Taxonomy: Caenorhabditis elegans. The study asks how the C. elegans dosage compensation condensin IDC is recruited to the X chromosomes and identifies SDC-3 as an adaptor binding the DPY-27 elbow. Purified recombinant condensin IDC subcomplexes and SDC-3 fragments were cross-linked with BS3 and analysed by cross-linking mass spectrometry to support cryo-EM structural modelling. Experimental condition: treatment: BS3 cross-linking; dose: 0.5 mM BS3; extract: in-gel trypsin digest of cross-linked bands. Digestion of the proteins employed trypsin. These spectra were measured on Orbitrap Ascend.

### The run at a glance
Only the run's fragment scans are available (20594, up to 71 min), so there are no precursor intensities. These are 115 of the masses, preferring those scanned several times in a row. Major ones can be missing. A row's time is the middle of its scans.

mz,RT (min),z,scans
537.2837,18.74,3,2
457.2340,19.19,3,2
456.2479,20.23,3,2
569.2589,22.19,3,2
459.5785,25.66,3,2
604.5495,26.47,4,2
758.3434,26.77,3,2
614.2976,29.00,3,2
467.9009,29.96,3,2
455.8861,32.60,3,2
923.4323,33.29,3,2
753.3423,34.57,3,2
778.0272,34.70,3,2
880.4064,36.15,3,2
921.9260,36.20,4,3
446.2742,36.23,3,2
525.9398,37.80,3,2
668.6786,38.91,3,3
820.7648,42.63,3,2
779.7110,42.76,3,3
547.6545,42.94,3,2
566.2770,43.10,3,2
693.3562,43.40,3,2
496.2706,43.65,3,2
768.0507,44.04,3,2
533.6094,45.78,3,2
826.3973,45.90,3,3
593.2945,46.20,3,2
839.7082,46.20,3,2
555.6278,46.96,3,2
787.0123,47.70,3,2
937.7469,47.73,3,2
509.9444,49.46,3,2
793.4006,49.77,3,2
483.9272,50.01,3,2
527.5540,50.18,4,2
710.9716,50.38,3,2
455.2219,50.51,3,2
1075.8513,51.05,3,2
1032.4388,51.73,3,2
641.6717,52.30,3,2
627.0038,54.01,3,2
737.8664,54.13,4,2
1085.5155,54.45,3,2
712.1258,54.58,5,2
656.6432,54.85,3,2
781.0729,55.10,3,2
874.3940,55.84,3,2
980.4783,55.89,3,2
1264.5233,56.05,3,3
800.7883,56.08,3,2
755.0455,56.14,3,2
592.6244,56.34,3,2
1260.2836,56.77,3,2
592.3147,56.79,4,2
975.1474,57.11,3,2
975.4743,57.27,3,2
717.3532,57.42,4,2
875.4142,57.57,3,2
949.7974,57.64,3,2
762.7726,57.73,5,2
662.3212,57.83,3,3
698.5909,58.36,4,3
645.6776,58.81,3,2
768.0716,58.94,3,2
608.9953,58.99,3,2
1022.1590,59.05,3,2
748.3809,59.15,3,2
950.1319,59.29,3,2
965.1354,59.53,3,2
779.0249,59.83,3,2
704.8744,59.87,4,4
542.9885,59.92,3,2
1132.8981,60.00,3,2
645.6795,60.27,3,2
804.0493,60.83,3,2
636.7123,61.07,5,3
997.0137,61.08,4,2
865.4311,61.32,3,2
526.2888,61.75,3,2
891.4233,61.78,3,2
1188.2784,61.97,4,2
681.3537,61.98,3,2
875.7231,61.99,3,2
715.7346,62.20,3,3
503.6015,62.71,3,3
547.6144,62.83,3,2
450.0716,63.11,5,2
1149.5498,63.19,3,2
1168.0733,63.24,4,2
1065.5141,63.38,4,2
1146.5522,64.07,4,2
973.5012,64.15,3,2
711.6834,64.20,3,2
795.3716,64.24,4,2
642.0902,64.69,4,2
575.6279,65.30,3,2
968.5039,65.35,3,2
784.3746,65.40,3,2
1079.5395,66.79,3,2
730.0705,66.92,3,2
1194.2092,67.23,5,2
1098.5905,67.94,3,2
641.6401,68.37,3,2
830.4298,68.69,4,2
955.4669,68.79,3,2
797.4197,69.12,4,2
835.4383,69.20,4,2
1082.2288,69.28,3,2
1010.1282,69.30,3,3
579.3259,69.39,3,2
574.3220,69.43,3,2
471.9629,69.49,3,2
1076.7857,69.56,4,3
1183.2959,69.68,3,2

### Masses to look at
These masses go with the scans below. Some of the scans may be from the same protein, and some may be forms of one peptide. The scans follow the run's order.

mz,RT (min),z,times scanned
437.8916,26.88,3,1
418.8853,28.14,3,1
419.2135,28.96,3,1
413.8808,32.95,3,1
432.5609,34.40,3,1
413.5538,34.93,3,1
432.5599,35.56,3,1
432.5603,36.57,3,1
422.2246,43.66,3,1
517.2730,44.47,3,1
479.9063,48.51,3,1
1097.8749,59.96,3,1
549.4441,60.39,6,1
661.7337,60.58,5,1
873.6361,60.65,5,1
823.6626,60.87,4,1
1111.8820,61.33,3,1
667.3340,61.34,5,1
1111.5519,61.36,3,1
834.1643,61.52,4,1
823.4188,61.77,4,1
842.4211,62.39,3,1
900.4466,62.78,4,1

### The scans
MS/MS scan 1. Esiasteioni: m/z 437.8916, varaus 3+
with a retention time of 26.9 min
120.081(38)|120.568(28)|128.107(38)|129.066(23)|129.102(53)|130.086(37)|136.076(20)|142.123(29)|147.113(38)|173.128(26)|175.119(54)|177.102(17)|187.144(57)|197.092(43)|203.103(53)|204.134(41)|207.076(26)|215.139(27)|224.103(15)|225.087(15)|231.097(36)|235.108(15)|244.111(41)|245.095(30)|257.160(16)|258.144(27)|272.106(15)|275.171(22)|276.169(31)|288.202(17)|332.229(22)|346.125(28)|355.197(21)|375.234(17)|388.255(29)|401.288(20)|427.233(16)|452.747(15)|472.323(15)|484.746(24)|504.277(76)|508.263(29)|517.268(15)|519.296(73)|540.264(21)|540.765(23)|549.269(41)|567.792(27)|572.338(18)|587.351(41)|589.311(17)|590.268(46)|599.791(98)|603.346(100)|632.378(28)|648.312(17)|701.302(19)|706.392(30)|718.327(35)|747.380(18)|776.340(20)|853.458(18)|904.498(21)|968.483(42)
Potential peptides: {"ITEDFNM[Oxidation]LK[Carbamidomethyl]K": "75%"}
Source protein: Mitotic chromosome and X-chromosome-associated protein mix-1 (mix-1, Q09591), if the peptide is right
Peak identities: 120.081 [imm(F)], 129.102 [y1-H2O], 130.086 [y1-NH3], 147.113 [y1], 187.144 [a2], 215.139 [b2], 332.229 [y2], 346.125 [int(TED)], 427.233 [y6++], 452.747 [y7-CH4SO++], 484.746 [y7++], 517.268 [y8-CH4SO++], 540.264 [y8-H2O++], 540.765 [y8-H2O++ M+1], 549.269 [y8++], 567.792 [y9-CH4SO++], 599.791 [y9++], 706.392 [y5], 853.458 [y6], 968.483 [y7]

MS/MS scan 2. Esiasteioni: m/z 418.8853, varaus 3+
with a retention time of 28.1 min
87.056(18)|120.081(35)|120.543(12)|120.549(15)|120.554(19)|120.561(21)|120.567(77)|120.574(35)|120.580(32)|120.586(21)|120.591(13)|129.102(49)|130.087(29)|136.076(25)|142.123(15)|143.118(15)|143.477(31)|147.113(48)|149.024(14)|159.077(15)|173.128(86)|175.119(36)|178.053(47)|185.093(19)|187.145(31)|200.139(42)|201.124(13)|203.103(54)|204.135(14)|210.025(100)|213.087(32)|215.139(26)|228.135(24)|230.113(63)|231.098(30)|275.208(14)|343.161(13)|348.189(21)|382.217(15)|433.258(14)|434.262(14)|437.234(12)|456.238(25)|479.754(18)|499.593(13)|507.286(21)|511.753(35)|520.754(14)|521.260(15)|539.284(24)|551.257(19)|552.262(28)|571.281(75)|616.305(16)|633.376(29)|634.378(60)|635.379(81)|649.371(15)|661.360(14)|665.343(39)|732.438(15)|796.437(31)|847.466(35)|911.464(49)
Potential peptides: {"ITEDFNM[Oxidation]LKK": "99%"}
Source protein: Mitotic chromosome and X-chromosome-associated protein mix-1 (mix-1, Q09591)
Peak identities: 87.056 [imm(N)], 120.081 [imm(F)], 129.102 [y1-H2O], 130.087 [y1-NH3], 147.113 [y1], 187.145 [a2], 215.139 [b2], 275.208 [y2], 456.238 [y7++], 511.753 [y8-H2O++], 520.754 [y8++], 521.260 [y8++ M+1], 539.284 [y9-CH4SO++], 571.281 [y9++], 649.371 [y5], 732.438 [y6-CH4SO], 796.437 [y6], 847.466 [y7-CH4SO], 911.464 [y7]

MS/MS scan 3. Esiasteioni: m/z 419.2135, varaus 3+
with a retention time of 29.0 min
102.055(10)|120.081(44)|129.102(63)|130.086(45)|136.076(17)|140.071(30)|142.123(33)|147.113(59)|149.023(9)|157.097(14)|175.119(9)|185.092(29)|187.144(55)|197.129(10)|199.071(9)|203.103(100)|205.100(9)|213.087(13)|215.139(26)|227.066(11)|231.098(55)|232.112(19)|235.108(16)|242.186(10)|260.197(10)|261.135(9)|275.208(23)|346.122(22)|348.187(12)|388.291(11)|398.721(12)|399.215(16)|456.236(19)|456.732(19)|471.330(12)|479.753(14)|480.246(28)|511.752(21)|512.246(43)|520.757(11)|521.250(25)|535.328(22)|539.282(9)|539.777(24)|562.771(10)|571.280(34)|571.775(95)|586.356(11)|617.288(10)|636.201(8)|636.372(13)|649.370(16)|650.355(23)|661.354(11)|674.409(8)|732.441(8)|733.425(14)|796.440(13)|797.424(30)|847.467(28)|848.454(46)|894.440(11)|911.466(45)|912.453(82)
Compared with scan 2, this peptide measures about 0.98 Da heavier. Shared peaks include that scan's b2, y1 and y2. Moved by the same mass, divided by the ion's charge: scan 2's y5 to 650.355, y6 to 797.424, y7 to 912.453, y7++ to 456.732, y8++ to 521.250.
Potential peptides: {"ITEDFN[Deamidated]M[Oxidation]LKK": "95%"}
Source protein: Mitotic chromosome and X-chromosome-associated protein mix-1 (mix-1, Q09591)
Peak identities: 102.055 [imm(E)], 120.081 [imm(F)], 129.102 [y1-H2O], 130.086 [y1-NH3], 147.113 [y1], 187.144 [a2], 197.129 [b2-H2O], 203.103 [int(TE-CO)], 213.087 [int(TE-H2O)], 215.139 [b2], 231.098 [int(TE)], 242.186 [int(LK)], 275.208 [y2], 346.122 [int(TED)], 388.291 [y3], 399.215 [y6++], 456.732 [y7++], 471.330 [y4-CH4SO], 512.246 [y8-H2O++], 521.250 [y8++], 535.328 [y4], 539.777 [y9-CH4SO++], 562.771 [y9-H2O++], 571.775 [y9++], 586.356 [y5-CH4SO], 650.355 [y5], 733.425 [y6-CH4SO], 797.424 [y6], 848.454 [y7-CH4SO], 894.440 [y7-H2O], 912.453 [y7]

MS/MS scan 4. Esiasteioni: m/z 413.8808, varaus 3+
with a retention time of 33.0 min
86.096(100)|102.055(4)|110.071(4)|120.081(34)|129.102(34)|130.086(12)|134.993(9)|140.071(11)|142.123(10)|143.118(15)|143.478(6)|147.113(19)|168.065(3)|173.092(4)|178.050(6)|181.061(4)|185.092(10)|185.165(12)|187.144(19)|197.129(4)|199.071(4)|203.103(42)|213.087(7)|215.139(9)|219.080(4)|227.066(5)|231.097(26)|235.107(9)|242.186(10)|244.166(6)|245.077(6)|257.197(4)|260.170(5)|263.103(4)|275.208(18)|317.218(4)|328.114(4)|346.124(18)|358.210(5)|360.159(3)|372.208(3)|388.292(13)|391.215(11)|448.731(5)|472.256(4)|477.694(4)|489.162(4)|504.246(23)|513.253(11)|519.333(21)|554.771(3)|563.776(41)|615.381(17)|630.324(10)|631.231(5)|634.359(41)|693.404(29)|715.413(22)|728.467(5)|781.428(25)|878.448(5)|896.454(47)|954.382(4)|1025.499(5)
Against scan 3, this peptide measures about 16.00 Da lighter. The peaks in common include that scan's b2, y1, y2 and y3. Moved by the same mass, divided by the ion's charge: scan 3's y4 to 519.333, y5 to 634.359, y6 to 781.428, y6++ to 391.215, y7 to 896.454.
Potential peptides: {"ITEDFN[Deamidated]MLKK": "99%"}
Source protein: Mitotic chromosome and X-chromosome-associated protein mix-1 (mix-1, Q09591)
Peak identities: 86.096 [imm(L/I)], 102.055 [imm(E)], 120.081 [imm(F)], 129.102 [y1-H2O], 130.086 [y1-NH3], 147.113 [y1], 187.144 [a2], 197.129 [b2-H2O], 203.103 [int(TE-CO)], 213.087 [int(TE-H2O)], 215.139 [b2], 227.066 [int(ED-H2O)], 231.097 [int(TE)], 235.107 [int(DF-CO)], 242.186 [int(LK)], 245.077 [int(ED)], 257.197 [y2-H2O], 260.170 [y4++], 263.103 [int(DF)], 275.208 [y2], 328.114 [int(TED-H2O)], 346.124 [int(TED)], 360.159 [int(N[Deamidated]ML)], 388.292 [y3], 391.215 [y6++], 448.731 [y7++], 504.246 [y8-H2O++], 513.253 [y8++], 519.333 [y4], 554.771 [y9-H2O++], 563.776 [y9++], 634.359 [y5], 781.428 [y6], 878.448 [y7-H2O], 896.454 [y7], 1025.499 [y8]

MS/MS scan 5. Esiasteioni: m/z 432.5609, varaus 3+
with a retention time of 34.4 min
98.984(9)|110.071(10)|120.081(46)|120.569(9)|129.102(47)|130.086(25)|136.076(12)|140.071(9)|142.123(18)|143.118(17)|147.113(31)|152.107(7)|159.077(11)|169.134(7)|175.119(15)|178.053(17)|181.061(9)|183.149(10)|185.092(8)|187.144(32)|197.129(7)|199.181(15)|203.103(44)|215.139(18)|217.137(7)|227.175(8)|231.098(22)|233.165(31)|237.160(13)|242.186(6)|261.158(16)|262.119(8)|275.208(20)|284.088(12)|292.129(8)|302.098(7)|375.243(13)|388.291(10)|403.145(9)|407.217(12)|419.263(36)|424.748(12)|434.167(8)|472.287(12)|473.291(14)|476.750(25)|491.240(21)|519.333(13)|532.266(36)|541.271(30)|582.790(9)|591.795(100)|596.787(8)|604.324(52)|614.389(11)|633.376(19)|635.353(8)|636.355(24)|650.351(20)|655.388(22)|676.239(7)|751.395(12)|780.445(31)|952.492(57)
Compared with scan 2, this peptide measures about 41.03 Da heavier. Shared peaks include that scan's b2, y1 and y2. Shifted by that mass, divided by the ion's charge: that scan's y7 to 952.492, y7++ to 476.750, y8++ to 541.271, y9++ to 591.795.
Potential peptides: {"ITED[Carbamidomethyl]FNMLKK": "90%"}
Source protein: Mitotic chromosome and X-chromosome-associated protein mix-1 (mix-1, Q09591)
Peak identities: 120.081 [imm(F)], 129.102 [y1-H2O], 130.086 [y1-NH3], 147.113 [y1], 187.144 [a2], 197.129 [b2-H2O], 203.103 [int(TE-CO)], 215.139 [b2], 231.098 [int(TE)], 242.186 [int(LK)], 262.119 [int(FN)], 275.208 [y2], 284.088 [int(ED[Carbamidomethyl]-H2O)], 302.098 [int(ED[Carbamidomethyl])], 388.291 [y3], 403.145 [int(TED[Carbamidomethyl])], 434.167 [int(D[Carbamidomethyl]FN)], 476.750 [y7++], 519.333 [y4], 532.266 [y8-H2O++], 541.271 [y8++], 582.790 [y9-H2O++], 591.795 [y9++], 633.376 [y5], 780.445 [y6], 952.492 [y7]

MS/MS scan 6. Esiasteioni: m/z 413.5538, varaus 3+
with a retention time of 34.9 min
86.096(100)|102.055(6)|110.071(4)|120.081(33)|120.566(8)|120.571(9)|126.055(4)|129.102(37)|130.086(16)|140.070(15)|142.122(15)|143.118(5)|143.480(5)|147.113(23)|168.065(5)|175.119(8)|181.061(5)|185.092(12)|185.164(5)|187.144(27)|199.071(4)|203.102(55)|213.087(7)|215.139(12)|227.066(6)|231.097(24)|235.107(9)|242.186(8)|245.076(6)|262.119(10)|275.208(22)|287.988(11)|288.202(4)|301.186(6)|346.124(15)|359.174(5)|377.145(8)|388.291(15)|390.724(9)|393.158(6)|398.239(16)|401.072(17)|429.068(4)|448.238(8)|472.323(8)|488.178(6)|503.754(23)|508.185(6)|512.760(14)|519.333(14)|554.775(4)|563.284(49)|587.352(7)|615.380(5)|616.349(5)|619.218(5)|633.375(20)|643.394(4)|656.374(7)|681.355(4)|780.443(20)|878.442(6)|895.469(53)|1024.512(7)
Relative to scan 5, this peptide measures about 57.02 Da lighter. The peaks in common include that scan's b2, y1, y2, y3, y4, y5 and y6. Moved by the same mass, divided by the ion's charge: scan 5's y7 to 895.469, y7++ to 448.238, y8++ to 512.760, y9++ to 563.284.
Potential peptides: {"ITEDFNMLKK": "99%"}
Source protein: Mitotic chromosome and X-chromosome-associated protein mix-1 (mix-1, Q09591)
Peak identities: 86.096 [imm(L/I)], 102.055 [imm(E)], 120.081 [imm(F)], 129.102 [y1-H2O], 130.086 [y1-NH3], 147.113 [y1], 187.144 [a2], 203.102 [int(TE-CO)], 213.087 [int(TE-H2O)], 215.139 [b2], 227.066 [int(ED-H2O)], 231.097 [int(TE)], 242.186 [int(LK)], 245.076 [int(ED)], 262.119 [int(FN)], 275.208 [y2], 346.124 [int(TED)], 359.174 [int(NML)], 377.145 [int(DFN)], 388.291 [y3], 390.724 [y6++], 393.158 [int(FNM)], 448.238 [y7++], 503.754 [y8-H2O++], 508.185 [int(DFNM)], 512.760 [y8++], 519.333 [y4], 554.775 [y9-NH3++], 563.284 [y9++], 616.349 [y5-NH3], 633.375 [y5], 780.443 [y6], 878.442 [y7-NH3], 895.469 [y7], 1024.512 [y8]

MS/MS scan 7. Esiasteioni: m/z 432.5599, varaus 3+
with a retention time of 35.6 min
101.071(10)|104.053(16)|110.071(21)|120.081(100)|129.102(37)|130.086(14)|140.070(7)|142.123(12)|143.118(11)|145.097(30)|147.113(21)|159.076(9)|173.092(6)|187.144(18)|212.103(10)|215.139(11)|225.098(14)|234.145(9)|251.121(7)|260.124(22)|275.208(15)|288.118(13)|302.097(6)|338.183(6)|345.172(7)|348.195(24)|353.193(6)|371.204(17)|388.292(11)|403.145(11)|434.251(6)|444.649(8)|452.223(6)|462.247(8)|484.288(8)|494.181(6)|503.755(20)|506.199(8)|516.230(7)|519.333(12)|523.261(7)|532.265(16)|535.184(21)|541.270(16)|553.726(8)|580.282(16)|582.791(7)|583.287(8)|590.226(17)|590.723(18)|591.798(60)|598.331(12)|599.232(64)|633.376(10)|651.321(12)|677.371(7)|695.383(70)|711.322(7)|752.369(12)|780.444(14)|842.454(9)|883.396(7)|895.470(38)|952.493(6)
Potential peptides: {"ITED[Carbamidomethyl]FNMLKK": "40%", "ITE[Carbamidomethyl]DFNMLKK": "35%"}
The fragments leave the site open.
Source protein: Mitotic chromosome and X-chromosome-associated protein mix-1 (mix-1, Q09591), if the peptide is right
Peak identities (first sequence): 104.053 [imm(M)], 120.081 [imm(F)], 129.102 [y1-H2O], 130.086 [y1-NH3], 147.113 [y1], 187.144 [a2], 215.139 [b2], 275.208 [y2], 388.292 [y3], 403.145 [int(TED[Carbamidomethyl])], 516.230 [b4], 519.333 [y4], 532.265 [y8-H2O++], 541.270 [y8++], 582.791 [y9-H2O++], 583.287 [y9-NH3++], 591.798 [y9++], 633.376 [y5], 780.444 [y6], 952.493 [y7]

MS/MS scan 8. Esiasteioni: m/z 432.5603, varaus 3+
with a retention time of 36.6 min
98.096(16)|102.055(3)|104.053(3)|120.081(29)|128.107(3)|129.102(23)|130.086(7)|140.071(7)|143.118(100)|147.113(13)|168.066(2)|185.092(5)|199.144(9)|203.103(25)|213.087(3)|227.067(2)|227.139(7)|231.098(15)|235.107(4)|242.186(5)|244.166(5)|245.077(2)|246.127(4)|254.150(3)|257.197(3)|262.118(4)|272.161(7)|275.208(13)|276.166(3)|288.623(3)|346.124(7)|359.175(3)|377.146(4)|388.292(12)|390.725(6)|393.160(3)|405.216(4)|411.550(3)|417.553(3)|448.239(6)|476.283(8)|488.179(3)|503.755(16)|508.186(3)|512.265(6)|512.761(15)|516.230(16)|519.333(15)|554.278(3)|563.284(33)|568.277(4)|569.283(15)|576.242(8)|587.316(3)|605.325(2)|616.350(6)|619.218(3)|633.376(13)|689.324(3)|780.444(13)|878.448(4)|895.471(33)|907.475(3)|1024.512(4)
Same precursor as scan 5, but 2 min later. A modification may sit on another residue here, which would move the fragments between the two sites. Shared peaks include that scan's y1, y2, y3, y4, y5 and y6.
Potential peptides: {"[Carbamidomethyl]-ITEDFNMLKK": "90%"}
Source protein: Mitotic chromosome and X-chromosome-associated protein mix-1 (mix-1, Q09591)
Peak identities: 102.055 [imm(E)], 104.053 [imm(M)], 120.081 [imm(F)], 129.102 [y1-H2O], 130.086 [y1-NH3], 143.118 [a1], 147.113 [y1], 203.103 [int(TE-CO)], 213.087 [int(TE-H2O)], 227.067 [int(ED-H2O)], 231.098 [int(TE)], 242.186 [int(LK)], 244.166 [a2], 245.077 [int(ED)], 254.150 [b2-H2O], 257.197 [y2-H2O], 262.118 [int(FN)], 272.161 [b2], 275.208 [y2], 346.124 [int(TED)], 359.175 [int(NML)], 377.146 [int(DFN)], 388.292 [y3], 390.725 [y6++], 393.160 [int(FNM)], 448.239 [y7++], 503.755 [y8-H2O++], 508.186 [int(DFNM)], 512.761 [y8++], 516.230 [b4], 519.333 [y4], 554.278 [y9-H2O++], 563.284 [y9++], 616.350 [y5-NH3], 633.376 [y5], 780.444 [y6], 878.448 [y7-NH3], 895.471 [y7], 1024.512 [y8]

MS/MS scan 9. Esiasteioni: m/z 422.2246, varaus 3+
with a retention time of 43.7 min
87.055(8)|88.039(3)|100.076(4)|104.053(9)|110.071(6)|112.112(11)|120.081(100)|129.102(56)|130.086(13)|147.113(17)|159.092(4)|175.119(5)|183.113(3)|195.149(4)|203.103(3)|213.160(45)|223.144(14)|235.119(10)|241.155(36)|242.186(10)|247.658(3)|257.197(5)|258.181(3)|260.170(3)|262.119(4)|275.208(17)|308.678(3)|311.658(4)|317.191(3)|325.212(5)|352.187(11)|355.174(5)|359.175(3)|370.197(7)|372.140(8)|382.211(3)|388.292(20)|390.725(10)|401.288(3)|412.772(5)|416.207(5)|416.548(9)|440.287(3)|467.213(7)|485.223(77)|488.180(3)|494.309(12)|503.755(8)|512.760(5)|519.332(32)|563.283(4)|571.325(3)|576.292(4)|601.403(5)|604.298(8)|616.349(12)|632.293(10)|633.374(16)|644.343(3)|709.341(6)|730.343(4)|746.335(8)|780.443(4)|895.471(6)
Against scan 6, the neutral mass is about 26.01 Da heavier. Recurring here: scan 6's y3, y4, y5, y6, y6++, y7, y8++ and y9++. Shifted by that mass: that scan's b2 to 241.155.
Potential peptides: {"[Delta:H(2)C(2)]-ITEDFNMLKK": "90%"}
Source protein: Mitotic chromosome and X-chromosome-associated protein mix-1 (mix-1, Q09591)
Peak identities: 87.055 [imm(N)], 88.039 [imm(D)], 104.053 [imm(M)], 112.112 [a1], 120.081 [imm(F)], 129.102 [y1-H2O], 130.086 [y1-NH3], 147.113 [y1], 213.160 [a2], 223.144 [b2-H2O], 241.155 [b2], 242.186 [int(LK)], 257.197 [y2-H2O], 258.181 [y2-NH3], 260.170 [y4++], 262.119 [int(FN)], 275.208 [y2], 308.678 [y5-NH3++], 317.191 [y5++], 352.187 [b3-H2O], 359.175 [int(NML)], 370.197 [b3], 382.211 [y6-NH3++], 388.292 [y3], 390.725 [y6++], 416.548 [precursor-NH3+++], 467.213 [b4-H2O], 485.223 [b4], 503.755 [y8-H2O++], 512.760 [y8++], 519.332 [y4], 563.283 [y9++], 604.298 [a5], 616.349 [y5-NH3], 632.293 [b5], 633.374 [y5], 746.335 [b6], 780.443 [y6], 895.471 [y7]

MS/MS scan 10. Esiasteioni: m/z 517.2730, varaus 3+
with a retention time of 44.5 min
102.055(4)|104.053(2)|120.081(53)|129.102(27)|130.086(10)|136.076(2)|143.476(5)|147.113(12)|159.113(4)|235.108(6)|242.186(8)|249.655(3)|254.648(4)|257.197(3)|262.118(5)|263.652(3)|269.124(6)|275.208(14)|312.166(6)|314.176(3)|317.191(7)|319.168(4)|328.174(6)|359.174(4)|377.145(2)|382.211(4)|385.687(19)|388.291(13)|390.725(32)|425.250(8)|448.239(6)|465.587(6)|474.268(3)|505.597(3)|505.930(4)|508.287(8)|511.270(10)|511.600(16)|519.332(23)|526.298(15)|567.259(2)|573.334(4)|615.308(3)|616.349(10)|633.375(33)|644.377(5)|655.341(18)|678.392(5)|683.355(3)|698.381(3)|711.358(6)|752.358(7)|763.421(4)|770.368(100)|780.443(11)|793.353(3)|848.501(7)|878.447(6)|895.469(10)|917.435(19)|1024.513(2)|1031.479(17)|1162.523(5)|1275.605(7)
Against scan 9, the neutral mass is about 285.15 Da heavier. Shared peaks include that scan's y2, y3, y4, y5, y5++, y6, y6++ and y7. Shifted by that mass: that scan's b2 to 526.298 (b4 here), b3 to 655.341 (b5 here), b4 to 770.368 (b6 here), b5 to 917.435 (b7 here), b6 to 1031.479 (b8 here).
Potential peptides: {"[Delta:H(2)C(2)]-ERITEDFNMLKK": "90%"}
Source protein: Mitotic chromosome and X-chromosome-associated protein mix-1 (mix-1, Q09591)
Peak identities: 102.055 [imm(E)], 104.053 [imm(M)], 120.081 [imm(F)], 129.102 [y1-H2O], 130.086 [y1-NH3], 147.113 [y1], 242.186 [int(LK)], 254.648 [b4-H2O++], 257.197 [y2-H2O], 262.118 [int(FN)], 263.652 [b4++], 275.208 [y2], 312.166 [b2], 317.191 [y5++], 319.168 [b5-H2O++], 328.174 [b5++], 359.174 [int(NML)], 377.145 [int(DFN)], 382.211 [y6-NH3++], 385.687 [b6++], 388.291 [y3], 390.725 [y6++], 425.250 [b3], 448.239 [y7++], 465.587 [y11+++], 508.287 [b4-H2O], 511.270 [precursor-H2O+++], 511.600 [precursor-NH3+++], 519.332 [y4], 526.298 [b4], 616.349 [y5-NH3], 633.375 [y5], 655.341 [b5], 752.358 [b6-H2O], 763.421 [y6-NH3], 770.368 [b6], 780.443 [y6], 878.447 [y7-NH3], 895.469 [y7], 917.435 [b7], 1024.513 [y8], 1031.479 [b8], 1162.523 [b9], 1275.605 [b10]

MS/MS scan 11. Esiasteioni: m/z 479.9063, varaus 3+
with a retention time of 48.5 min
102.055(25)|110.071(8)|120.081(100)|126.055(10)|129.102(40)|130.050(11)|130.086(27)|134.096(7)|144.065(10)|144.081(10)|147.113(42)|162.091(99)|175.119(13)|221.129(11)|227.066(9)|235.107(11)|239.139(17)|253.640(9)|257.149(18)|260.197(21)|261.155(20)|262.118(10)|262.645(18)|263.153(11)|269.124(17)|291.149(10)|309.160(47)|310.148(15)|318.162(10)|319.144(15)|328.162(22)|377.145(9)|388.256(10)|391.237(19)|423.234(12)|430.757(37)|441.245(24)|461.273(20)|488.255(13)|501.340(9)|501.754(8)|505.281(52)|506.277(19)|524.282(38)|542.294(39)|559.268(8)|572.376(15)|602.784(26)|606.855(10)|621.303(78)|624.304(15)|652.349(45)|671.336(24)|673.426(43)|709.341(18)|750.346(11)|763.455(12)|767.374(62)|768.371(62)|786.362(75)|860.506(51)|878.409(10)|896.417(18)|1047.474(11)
Potential peptides: {"[Acetyl]-ERITEDFNMLK": "90%"}
Source protein: Mitotic chromosome and X-chromosome-associated protein mix-1 (mix-1, Q09591)
Peak identities: 102.055 [imm(E)], 120.081 [imm(F)], 129.102 [y1-H2O], 130.086 [y1-NH3], 144.065 [a1], 147.113 [y1], 221.129 [b3++], 260.197 [y2], 262.118 [int(FN)], 262.645 [b4-H2O++], 310.148 [b2-H2O], 318.162 [y5-NH3++], 328.162 [b2], 377.145 [int(DFN)], 391.237 [y3], 423.234 [b3-H2O], 441.245 [b3], 488.255 [y4-NH3], 505.281 [y4], 524.282 [b4-H2O], 542.294 [b4], 652.349 [y5], 671.336 [b5], 750.346 [y6-NH3], 767.374 [y6], 768.371 [y6 M+1], 786.362 [b6], 878.409 [y7-H2O], 896.417 [y7], 1047.474 [b8]

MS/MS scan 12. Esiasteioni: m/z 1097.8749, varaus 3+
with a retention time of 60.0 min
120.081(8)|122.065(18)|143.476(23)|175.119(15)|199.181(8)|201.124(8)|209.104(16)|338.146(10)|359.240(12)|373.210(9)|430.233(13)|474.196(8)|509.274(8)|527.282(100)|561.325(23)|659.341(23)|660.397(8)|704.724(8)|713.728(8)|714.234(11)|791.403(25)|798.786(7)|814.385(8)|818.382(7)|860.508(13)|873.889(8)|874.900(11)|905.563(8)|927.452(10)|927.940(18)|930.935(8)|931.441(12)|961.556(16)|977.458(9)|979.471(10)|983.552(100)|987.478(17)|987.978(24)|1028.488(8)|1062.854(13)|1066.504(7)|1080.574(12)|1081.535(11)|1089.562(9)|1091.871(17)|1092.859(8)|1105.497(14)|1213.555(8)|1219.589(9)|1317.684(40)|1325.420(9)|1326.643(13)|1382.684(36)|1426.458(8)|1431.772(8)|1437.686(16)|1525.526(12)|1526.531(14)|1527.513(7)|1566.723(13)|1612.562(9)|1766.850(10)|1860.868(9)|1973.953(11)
Potential peptides: {"AHESVNKDFGQIFNC[Carbamidomethyl]LLPDAHASLVPPEGK isolated at M+1": "70%", "AHESVNKDFGQIFN[Deamidated]C[Carbamidomethyl]LLPDAHASLVPPEGK": "15%"}
A deamidated peptide is hard to tell from a heavier isotope of the unmodified one.
Source protein: Mitotic chromosome and X-chromosome-associated protein mix-1 (mix-1, Q09591)
Peak identities (first sequence): 120.081 [imm(F)], 209.104 [b2], 338.146 [b3], 430.233 [y4], 509.274 [y5-H2O], 527.282 [y5], 659.341 [y13++], 930.935 [b16++], 931.441 [b16++ M+1], 987.478 [b17++], 987.978 [b17++ M+1], 1028.488 [b9], 1091.871 [precursor-NH3+++], 1213.555 [b11], 1317.684 [y13], 1326.643 [b12], 1382.684 [b25++], 1860.868 [b16], 1973.953 [b17]

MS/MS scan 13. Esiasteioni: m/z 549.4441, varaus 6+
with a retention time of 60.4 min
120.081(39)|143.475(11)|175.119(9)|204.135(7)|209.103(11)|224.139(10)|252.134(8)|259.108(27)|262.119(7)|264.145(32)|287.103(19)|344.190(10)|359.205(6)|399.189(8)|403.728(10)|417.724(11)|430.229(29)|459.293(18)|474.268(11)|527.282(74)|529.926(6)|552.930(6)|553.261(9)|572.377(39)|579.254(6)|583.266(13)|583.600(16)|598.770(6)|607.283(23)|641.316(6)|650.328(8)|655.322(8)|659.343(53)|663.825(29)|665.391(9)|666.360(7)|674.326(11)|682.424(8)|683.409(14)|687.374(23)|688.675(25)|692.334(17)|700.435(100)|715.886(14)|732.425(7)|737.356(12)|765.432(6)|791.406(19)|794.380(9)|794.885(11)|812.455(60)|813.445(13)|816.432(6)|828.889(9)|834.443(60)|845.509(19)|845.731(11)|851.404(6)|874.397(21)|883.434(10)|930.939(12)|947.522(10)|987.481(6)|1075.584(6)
Potential peptides: {"AHESVNKDFGQIFNC[Carbamidomethyl]LLPDAHASLVPPEGK isolated at M+1": "90%"}
Source protein: Mitotic chromosome and X-chromosome-associated protein mix-1 (mix-1, Q09591)
Peak identities: 120.081 [imm(F)], 204.135 [y2], 209.103 [b2], 264.145 [y5++], 430.229 [y4], 527.282 [y5], 529.926 [b14+++], 579.254 [int(PDAHAS)], 583.266 [b15+++], 583.600 [b15+++ M+1], 598.770 [b11-NH3++], 607.283 [b11++], 659.343 [y13++], 663.825 [b12++], 715.886 [y14++], 737.356 [b13++], 794.380 [b14++], 794.885 [b14++ M+1], 851.404 [b23+++], 874.397 [b15++], 930.939 [b16++], 987.481 [b17++]

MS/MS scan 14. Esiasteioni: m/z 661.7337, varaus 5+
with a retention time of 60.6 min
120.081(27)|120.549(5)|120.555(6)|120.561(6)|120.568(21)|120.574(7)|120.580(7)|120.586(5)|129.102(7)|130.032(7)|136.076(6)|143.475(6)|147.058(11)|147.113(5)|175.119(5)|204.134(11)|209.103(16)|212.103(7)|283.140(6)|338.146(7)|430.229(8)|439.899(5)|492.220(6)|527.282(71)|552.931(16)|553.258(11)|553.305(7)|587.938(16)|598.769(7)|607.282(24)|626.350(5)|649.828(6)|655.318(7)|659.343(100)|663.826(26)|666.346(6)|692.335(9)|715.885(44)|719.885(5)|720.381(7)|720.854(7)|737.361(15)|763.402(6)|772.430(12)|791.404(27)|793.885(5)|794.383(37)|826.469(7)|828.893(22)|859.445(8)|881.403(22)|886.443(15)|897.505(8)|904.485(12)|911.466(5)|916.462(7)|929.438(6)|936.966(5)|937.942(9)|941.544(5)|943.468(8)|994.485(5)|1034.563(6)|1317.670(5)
Potential peptides: {"AHESVNKDFGQIFNC[Propionamide]LLPDAHASLVPPEGK": "90%"}
Source protein: Mitotic chromosome and X-chromosome-associated protein mix-1 (mix-1, Q09591)
Peak identities: 120.081 [imm(F)], 129.102 [y1-H2O], 147.113 [y1], 204.134 [y2], 209.103 [b2], 338.146 [b3], 430.229 [y4], 439.899 [y13+++], 492.220 [int(PDAHA)], 527.282 [y5], 553.305 [y11++], 587.938 [b15+++], 598.769 [b11-NH3++], 607.282 [b11++], 626.350 [y6], 655.318 [b12-NH3++], 659.343 [y13++], 663.826 [b12++], 715.885 [y14++], 737.361 [b13++], 772.430 [y15++], 794.383 [b14++], 826.469 [y8], 859.445 [y16++], 881.403 [b8], 897.505 [y9], 916.462 [y17++], 929.438 [b16-NH3++], 937.942 [b16++], 994.485 [b17++], 1034.563 [y10], 1317.670 [y13]

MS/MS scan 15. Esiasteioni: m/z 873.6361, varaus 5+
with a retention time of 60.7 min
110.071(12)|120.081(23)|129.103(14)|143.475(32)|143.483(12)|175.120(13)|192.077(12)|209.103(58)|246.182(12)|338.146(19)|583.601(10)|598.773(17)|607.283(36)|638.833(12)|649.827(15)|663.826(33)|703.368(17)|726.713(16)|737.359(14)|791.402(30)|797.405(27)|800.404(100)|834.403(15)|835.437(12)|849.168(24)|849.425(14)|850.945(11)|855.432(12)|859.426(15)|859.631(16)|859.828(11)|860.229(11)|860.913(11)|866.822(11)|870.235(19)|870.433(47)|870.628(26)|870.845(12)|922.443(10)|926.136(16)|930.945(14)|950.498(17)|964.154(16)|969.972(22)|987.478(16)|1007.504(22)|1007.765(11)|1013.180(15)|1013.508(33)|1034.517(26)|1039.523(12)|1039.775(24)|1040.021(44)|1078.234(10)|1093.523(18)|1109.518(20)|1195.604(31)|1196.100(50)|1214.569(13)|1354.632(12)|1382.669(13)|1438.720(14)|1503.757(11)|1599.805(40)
Potential peptides: {"AHESVNKDFGQIFNC[Carbamidomethyl]LLPDAHASLVPPEGK[Carboxymethyl]TVC[Carbamidomethyl]EGLEVK": "35%"}
Source protein: Mitotic chromosome and X-chromosome-associated protein mix-1 (mix-1, Q09591), if the peptide is right
Peak identities: 110.071 [imm(H)], 120.081 [imm(F)], 129.103 [y1-H2O], 209.103 [b2], 246.182 [y2], 338.146 [b3], 598.773 [b11-NH3++], 607.283 [b11++], 663.826 [b12++], 703.368 [y19+++], 737.359 [b13++], 834.403 [y7], 835.437 [y23+++], 859.426 [y38^5], 859.631 [y38^5 M+1], 859.828 [y38^5 M+2], 870.235 [precursor-NH3^5], 870.433 [precursor-NH3^5 M+1], 870.628 [precursor-NH3^5 M+2], 922.443 [b16-NH3++], 930.945 [b16++], 950.498 [y17++], 987.478 [b17++], 1013.508 [y27+++], 1034.517 [y9], 1093.523 [b19++], 1196.100 [y22++], 1382.669 [b25++], 1503.757 [y13]

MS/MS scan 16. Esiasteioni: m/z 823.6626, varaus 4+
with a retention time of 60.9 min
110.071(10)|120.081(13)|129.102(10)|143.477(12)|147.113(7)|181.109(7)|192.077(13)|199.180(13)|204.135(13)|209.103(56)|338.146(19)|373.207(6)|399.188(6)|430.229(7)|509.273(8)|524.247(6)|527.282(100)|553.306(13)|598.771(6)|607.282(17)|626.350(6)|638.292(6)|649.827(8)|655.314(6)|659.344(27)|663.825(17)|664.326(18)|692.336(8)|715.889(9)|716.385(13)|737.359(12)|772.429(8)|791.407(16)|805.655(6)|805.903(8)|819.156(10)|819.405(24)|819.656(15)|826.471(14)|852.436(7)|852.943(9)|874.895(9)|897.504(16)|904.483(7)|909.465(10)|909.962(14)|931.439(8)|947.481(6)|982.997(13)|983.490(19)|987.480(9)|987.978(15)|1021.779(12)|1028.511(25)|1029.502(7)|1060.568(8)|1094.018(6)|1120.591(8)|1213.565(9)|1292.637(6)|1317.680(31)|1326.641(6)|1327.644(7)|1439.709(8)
Potential peptides: {"AHESVNKDFGQIFNC[Carbamidomethyl]LLPDAHASLVPPEGK isolated at M+1": "70%", "AHESVNKDFGQIFN[Deamidated]C[Carbamidomethyl]LLPDAHASLVPPEGK": "15%"}
A deamidated peptide is hard to tell from a heavier isotope of the unmodified one.
Source protein: Mitotic chromosome and X-chromosome-associated protein mix-1 (mix-1, Q09591)
Peak identities (first sequence): 110.071 [imm(H)], 120.081 [imm(F)], 129.102 [y1-H2O], 147.113 [y1], 181.109 [a2], 204.135 [y2], 209.103 [b2], 338.146 [b3], 430.229 [y4], 509.273 [y5-H2O], 524.247 [b5], 527.282 [y5], 553.306 [y11++], 598.771 [b11-NH3++], 607.282 [b11++], 626.350 [y6], 638.292 [b6], 655.314 [b12-NH3++], 659.344 [y13++], 663.825 [b12++], 664.326 [b12++ M+1], 715.889 [y14++], 716.385 [y14++ M+1], 737.359 [b13++], 772.429 [y15++], 805.655 [y29++++], 805.903 [y29++++ M+1], 819.156 [precursor-NH3++++], 819.405 [precursor-NH3++++ M+1], 819.656 [precursor-NH3++++ M+2], 826.471 [y8], 852.436 [y16++], 852.943 [y16++ M+1], 897.504 [y9], 909.465 [y17++], 909.962 [y17++ M+1], 982.997 [y18++], 983.490 [y18++ M+1], 987.480 [b17++], 987.978 [b17++ M+1], 1213.565 [b11], 1317.680 [y13], 1326.641 [b12], 1327.644 [b12 M+1]

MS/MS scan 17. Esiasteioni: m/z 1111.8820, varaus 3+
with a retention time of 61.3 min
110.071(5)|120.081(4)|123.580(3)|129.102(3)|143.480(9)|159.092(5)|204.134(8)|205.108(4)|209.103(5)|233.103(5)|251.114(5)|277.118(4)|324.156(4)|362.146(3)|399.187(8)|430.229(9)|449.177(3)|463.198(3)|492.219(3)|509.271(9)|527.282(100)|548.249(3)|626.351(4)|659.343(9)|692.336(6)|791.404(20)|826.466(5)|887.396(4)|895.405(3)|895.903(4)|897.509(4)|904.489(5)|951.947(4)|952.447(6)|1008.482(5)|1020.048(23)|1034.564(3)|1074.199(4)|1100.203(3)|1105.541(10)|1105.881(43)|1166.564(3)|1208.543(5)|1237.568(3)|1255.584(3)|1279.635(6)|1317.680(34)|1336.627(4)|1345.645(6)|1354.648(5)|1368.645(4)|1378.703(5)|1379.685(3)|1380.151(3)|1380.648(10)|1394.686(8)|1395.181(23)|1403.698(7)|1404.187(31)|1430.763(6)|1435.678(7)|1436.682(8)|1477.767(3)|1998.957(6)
Potential peptides: no reliable match

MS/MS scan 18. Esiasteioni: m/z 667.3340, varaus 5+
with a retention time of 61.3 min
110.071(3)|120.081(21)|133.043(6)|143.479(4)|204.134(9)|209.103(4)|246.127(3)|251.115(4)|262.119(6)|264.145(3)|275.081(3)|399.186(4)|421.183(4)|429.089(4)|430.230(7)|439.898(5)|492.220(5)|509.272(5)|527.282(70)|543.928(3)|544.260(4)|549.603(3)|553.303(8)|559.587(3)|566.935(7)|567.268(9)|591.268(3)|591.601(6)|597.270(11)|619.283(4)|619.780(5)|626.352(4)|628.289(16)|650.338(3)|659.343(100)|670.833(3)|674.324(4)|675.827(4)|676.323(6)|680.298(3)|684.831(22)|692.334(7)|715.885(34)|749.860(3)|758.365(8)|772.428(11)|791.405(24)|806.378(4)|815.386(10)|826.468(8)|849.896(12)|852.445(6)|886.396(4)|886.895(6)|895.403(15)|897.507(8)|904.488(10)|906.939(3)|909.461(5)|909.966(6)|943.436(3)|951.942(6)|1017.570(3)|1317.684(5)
Compared with scan 14, this peptide measures about 28.00 Da heavier. The peaks in common include scan 14's y8, y9, y11++, y13, y13++, y13+++, y14++ and y15++. Shifted by that mass, divided by the ion's charge: scan 14's b15+++ to 597.270, b16++ to 951.942.
Potential peptides: {"[Acetyl]-AHESVNKDFGQIFNC[Carbamidomethyl]LLPDAHASLVPPEGK": "60%"}
Source protein: Mitotic chromosome and X-chromosome-associated protein mix-1 (mix-1, Q09591), if the peptide is right
Peak identities: 110.071 [imm(H)], 120.081 [imm(F)], 133.043 [imm(C(cam))], 204.134 [y2], 209.103 [int(AH)], 251.115 [b2], 262.119 [int(FN)], 264.145 [y5++], 275.081 [int(NC[Carbamidomethyl])], 421.183 [int(PDAH)], 430.230 [y4], 439.898 [y13+++], 492.220 [int(PDAHA)], 509.272 [y5-H2O], 527.282 [y5], 543.928 [b14+++], 544.260 [b14+++ M+1], 553.303 [y11++], 597.270 [b15+++], 619.283 [b11-H2O++], 619.780 [b11-NH3++], 626.352 [y6], 628.289 [b11++], 650.338 [y13-H2O++], 659.343 [y13++], 675.827 [b12-H2O++], 676.323 [b12-NH3++], 680.298 [b6], 684.831 [b12++], 715.885 [y14++], 758.365 [b13++], 772.428 [y15++], 806.378 [b14-H2O++], 815.386 [b14++], 826.468 [y8], 852.445 [y16++], 886.396 [b15-H2O++], 886.895 [b15-NH3++], 895.403 [b15++], 897.507 [y9], 909.461 [y17++], 909.966 [y17++ M+1], 943.436 [b16-NH3++], 951.942 [b16++], 1317.684 [y13]

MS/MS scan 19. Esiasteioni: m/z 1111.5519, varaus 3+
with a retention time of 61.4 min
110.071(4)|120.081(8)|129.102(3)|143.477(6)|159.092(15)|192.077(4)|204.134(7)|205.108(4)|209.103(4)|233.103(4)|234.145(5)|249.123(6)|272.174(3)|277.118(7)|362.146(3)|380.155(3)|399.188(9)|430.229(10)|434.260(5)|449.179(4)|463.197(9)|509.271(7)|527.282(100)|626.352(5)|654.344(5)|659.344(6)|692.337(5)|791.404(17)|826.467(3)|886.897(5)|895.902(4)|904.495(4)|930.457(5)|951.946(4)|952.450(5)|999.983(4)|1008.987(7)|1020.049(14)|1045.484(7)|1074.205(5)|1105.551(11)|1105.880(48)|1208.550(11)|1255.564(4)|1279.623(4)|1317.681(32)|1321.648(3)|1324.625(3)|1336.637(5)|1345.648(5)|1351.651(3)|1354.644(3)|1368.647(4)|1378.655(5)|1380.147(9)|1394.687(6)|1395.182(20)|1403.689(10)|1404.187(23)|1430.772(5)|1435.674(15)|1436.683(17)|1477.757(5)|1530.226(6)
Potential peptides: not identified

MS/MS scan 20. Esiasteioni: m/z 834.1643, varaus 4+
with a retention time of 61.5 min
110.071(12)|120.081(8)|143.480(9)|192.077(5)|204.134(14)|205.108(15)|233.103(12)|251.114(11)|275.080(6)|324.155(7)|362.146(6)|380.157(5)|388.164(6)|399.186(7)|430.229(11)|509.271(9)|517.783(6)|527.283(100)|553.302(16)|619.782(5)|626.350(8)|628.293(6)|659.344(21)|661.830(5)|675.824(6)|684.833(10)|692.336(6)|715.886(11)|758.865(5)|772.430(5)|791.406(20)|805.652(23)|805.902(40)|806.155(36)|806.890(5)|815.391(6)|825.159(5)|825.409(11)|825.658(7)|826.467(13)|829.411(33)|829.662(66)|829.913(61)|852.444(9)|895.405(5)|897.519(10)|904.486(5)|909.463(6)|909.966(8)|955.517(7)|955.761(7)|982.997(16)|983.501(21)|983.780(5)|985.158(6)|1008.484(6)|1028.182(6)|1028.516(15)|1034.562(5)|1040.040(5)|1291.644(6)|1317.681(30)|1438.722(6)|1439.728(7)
Relative to scan 14, the neutral mass is about 29.00 Da heavier. Recurring here: scan 14's y6, y8, y10, y11++, y13, y13++, y14++ and y15++.
Potential peptides: {"AHESVNK[Carbamyl]DFGQIFNC[Carbamidomethyl]LLPDAHASLVPPEGK": "55%", "[Carbamyl]-AHESVNKDFGQIFNC[Carbamidomethyl]LLPDAHASLVPPEGK": "10%"}
The fragments leave the site open.
Source protein: Mitotic chromosome and X-chromosome-associated protein mix-1 (mix-1, Q09591), if the peptide is right
Peak identities (first sequence): 110.071 [imm(H)], 120.081 [imm(F)], 204.134 [y2], 275.080 [int(NC[Carbamidomethyl])], 324.155 [int(PPE)], 388.164 [int(NC[Carbamidomethyl]L)], 430.229 [y4], 509.271 [y5-H2O], 517.783 [y10++], 527.283 [y5], 553.302 [y11++], 619.782 [b11-H2O++], 626.350 [y6], 659.344 [y13++], 715.886 [y14++], 758.865 [b13++], 772.430 [y15++], 826.467 [y8], 829.662 [precursor-H2O++++], 829.913 [precursor-NH3++++], 852.444 [y16++], 909.463 [y17++], 909.966 [y17++ M+1], 982.997 [y18++], 983.501 [y18++ M+1], 1034.562 [y10], 1317.681 [y13]

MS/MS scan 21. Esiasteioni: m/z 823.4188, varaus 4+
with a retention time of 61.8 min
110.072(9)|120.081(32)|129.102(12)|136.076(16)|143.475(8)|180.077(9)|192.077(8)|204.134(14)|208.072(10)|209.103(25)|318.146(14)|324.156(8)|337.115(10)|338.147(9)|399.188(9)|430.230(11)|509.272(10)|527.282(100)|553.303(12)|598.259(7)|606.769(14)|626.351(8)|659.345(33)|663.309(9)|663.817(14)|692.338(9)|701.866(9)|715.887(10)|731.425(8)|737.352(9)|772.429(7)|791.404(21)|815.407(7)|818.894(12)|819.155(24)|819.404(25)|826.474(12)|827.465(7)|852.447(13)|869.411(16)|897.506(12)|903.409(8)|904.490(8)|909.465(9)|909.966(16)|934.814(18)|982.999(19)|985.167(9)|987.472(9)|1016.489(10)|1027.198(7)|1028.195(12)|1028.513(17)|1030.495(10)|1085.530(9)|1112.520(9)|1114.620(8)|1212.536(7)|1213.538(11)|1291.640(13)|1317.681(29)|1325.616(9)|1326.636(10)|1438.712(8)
Compared with scan 14, this peptide measures about 13.99 Da lighter. Recurring here: that scan's y6, y8, y9, y11++, y13, y13++, y14++ and y15++. Moved by the same mass, divided by the ion's charge: that scan's b17++ to 987.472, y16++ to 852.447, y17++ to 909.465.
Potential peptides: {"AHESVNKDFGQIFNC[Carbamidomethyl]LLPDAHASLVPPEGK": "90%"}
Source protein: Mitotic chromosome and X-chromosome-associated protein mix-1 (mix-1, Q09591)
Peak identities: 110.072 [imm(H)], 120.081 [imm(F)], 129.102 [y1-H2O], 204.134 [y2], 209.103 [b2], 324.156 [int(PPE)], 338.147 [b3], 430.230 [y4], 509.272 [y5-H2O], 527.282 [y5], 553.303 [y11++], 626.351 [y6], 659.345 [y13++], 715.887 [y14++], 737.352 [b13++], 772.429 [y15++], 819.155 [precursor-NH3++++], 819.404 [precursor-NH3++++ M+1], 826.474 [y8], 852.447 [y16++], 897.506 [y9], 909.465 [y17++], 909.966 [y17++ M+1], 982.999 [y18++], 985.167 [y27+++], 987.472 [b17++], 1317.681 [y13], 1326.636 [b12]

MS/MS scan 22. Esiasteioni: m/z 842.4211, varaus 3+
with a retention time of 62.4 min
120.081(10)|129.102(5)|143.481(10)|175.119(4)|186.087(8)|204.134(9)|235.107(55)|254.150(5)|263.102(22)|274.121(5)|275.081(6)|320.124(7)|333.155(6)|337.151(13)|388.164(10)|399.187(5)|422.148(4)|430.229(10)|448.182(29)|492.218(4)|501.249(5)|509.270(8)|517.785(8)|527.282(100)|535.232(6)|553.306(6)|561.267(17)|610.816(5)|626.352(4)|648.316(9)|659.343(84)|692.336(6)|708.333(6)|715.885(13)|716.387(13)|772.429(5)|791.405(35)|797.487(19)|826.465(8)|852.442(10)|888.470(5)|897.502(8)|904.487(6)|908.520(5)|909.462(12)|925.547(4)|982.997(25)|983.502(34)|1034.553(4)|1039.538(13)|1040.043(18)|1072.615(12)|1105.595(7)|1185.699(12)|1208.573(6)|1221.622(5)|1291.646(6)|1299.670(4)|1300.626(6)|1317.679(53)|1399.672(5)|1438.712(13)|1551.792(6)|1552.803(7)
Relative to scan 21, the neutral mass is about 765.40 Da lighter. Recurring here: that scan's y11++, y13, y13++, y14++, y15++, y16++, y17++ and y18++.
Potential peptides: {"DFGQIFNC[Carbamidomethyl]LLPDAHASLVPPEGK": "99%"}
Source protein: Mitotic chromosome and X-chromosome-associated protein mix-1 (mix-1, Q09591)
Peak identities: 120.081 [imm(F)], 129.102 [y1-H2O], 186.087 [int(GQ)], 204.134 [y2], 235.107 [a2], 263.102 [b2], 274.121 [int(C[Carbamidomethyl]L)], 275.081 [int(NC[Carbamidomethyl])], 320.124 [b3], 333.155 [int(FGQ)], 388.164 [int(NC[Carbamidomethyl]L)], 422.148 [int(FNC[Carbamidomethyl])], 430.229 [y4], 448.182 [b4], 492.218 [int(PDAHA)], 501.249 [int(NC[Carbamidomethyl]LL)], 509.270 [y5-H2O], 517.785 [y10++], 527.282 [y5], 535.232 [int(IFNC[Carbamidomethyl])], 553.306 [y11++], 561.267 [b5], 610.816 [y12++], 626.352 [y6], 659.343 [y13++], 708.333 [b6], 715.885 [y14++], 716.387 [y14++ M+1], 772.429 [y15++], 826.465 [y8], 852.442 [y16++], 897.502 [y9], 909.462 [y17++], 982.997 [y18++], 983.502 [y18++ M+1], 1034.553 [y10], 1039.538 [y19++], 1040.043 [y19++ M+1], 1105.595 [y11], 1208.573 [b10], 1299.670 [y13-H2O], 1317.679 [y13]

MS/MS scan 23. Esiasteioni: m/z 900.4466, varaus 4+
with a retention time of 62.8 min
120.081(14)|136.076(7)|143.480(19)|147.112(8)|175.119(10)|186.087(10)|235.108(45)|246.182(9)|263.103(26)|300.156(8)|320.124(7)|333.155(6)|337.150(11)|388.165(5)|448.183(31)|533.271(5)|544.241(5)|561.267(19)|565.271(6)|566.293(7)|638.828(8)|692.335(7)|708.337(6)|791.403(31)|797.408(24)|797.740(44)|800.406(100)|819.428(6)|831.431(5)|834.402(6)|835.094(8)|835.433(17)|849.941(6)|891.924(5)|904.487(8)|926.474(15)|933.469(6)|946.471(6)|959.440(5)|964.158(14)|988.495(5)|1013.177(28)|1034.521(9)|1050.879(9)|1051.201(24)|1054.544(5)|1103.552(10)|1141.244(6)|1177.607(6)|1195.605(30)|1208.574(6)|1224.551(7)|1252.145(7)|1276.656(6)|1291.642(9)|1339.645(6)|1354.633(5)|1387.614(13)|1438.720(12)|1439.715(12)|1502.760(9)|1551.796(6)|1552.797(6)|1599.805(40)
Potential peptides: {"DFGQIFNC[Carbamidomethyl]LLPDAHASLVPPEGK[Carboxymethyl]TVC[Carbamidomethyl]EGLEVK": "35%"}
Source protein: Mitotic chromosome and X-chromosome-associated protein mix-1 (mix-1, Q09591), if the peptide is right
Peak identities: 120.081 [imm(F)], 147.112 [y1], 235.108 [a2], 246.182 [y2], 263.103 [b2], 300.156 [int(EGL)], 320.124 [b3], 333.155 [int(FGQ)], 388.165 [int(NC[Carbamidomethyl]L)], 448.183 [b4], 533.271 [a5], 544.241 [b5-NH3], 561.267 [b5], 708.337 [b6], 797.740 [y22+++], 834.402 [y7], 835.433 [y23+++], 926.474 [y25+++], 933.469 [y8], 1034.521 [y9], 1051.201 [y28+++], 1054.544 [y19++], 1208.574 [b10]

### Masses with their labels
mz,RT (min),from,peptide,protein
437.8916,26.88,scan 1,ITEDFNM[Oxidation]LK[Carbamidomethyl]K (uncertain),"mix-1, if the peptide is right"
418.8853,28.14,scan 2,ITEDFNM[Oxidation]LKK,mix-1
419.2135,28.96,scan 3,ITEDFN[Deamidated]M[Oxidation]LKK,mix-1
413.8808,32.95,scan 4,ITEDFN[Deamidated]MLKK,mix-1
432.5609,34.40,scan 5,ITED[Carbamidomethyl]FNMLKK,mix-1
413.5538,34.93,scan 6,ITEDFNMLKK,mix-1
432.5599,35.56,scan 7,ITED[Carbamidomethyl]FNMLKK (only a guess),"mix-1, if the peptide is right"
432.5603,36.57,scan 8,[Carbamidomethyl]-ITEDFNMLKK,mix-1
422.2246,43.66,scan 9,[Delta:H(2)C(2)]-ITEDFNMLKK,mix-1
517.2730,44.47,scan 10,[Delta:H(2)C(2)]-ERITEDFNMLKK,mix-1
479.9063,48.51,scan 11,[Acetyl]-ERITEDFNMLK,mix-1
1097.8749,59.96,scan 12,AHESVNKDFGQIFNC[Carbamidomethyl]LLPDAHASLVPPEGK isolated at M+1 (uncertain),mix-1
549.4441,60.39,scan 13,AHESVNKDFGQIFNC[Carbamidomethyl]LLPDAHASLVPPEGK isolated at M+1,mix-1
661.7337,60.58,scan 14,AHESVNKDFGQIFNC[Propionamide]LLPDAHASLVPPEGK,mix-1
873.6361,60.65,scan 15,AHESVNKDFGQIFNC[Carbamidomethyl]LLPDAHASLVPPEGK[Carboxymethyl]TVC[Carbamidomethyl]EGLEVK (only a guess),"mix-1, if the peptide is right"
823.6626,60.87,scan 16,AHESVNKDFGQIFNC[Carbamidomethyl]LLPDAHASLVPPEGK isolated at M+1 (uncertain),mix-1
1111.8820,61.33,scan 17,no label,-
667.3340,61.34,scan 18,[Acetyl]-AHESVNKDFGQIFNC[Carbamidomethyl]LLPDAHASLVPPEGK (uncertain),"mix-1, if the peptide is right"
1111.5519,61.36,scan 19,no label,-
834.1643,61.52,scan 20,AHESVNK[Carbamyl]DFGQIFNC[Carbamidomethyl]LLPDAHASLVPPEGK (uncertain),"mix-1, if the peptide is right"
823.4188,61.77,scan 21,AHESVNKDFGQIFNC[Carbamidomethyl]LLPDAHASLVPPEGK,mix-1
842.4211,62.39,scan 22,DFGQIFNC[Carbamidomethyl]LLPDAHASLVPPEGK,mix-1
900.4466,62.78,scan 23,DFGQIFNC[Carbamidomethyl]LLPDAHASLVPPEGK[Carboxymethyl]TVC[Carbamidomethyl]EGLEVK (only a guess),"mix-1, if the peptide is right"

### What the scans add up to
- Scans 2, 3, 4, 5, 6, 8, 9, 10, 11, 12, 13, 14, 16, 21 and 22: 5 peptides of Mitotic chromosome and X-chromosome-associated protein mix-1 (mix-1, Q09591). These scans cover residues 1021-1032 and 1048-1077 of its 1244 residues. Scans 1, 7, 15, 18, 20 and 23 may belong here too.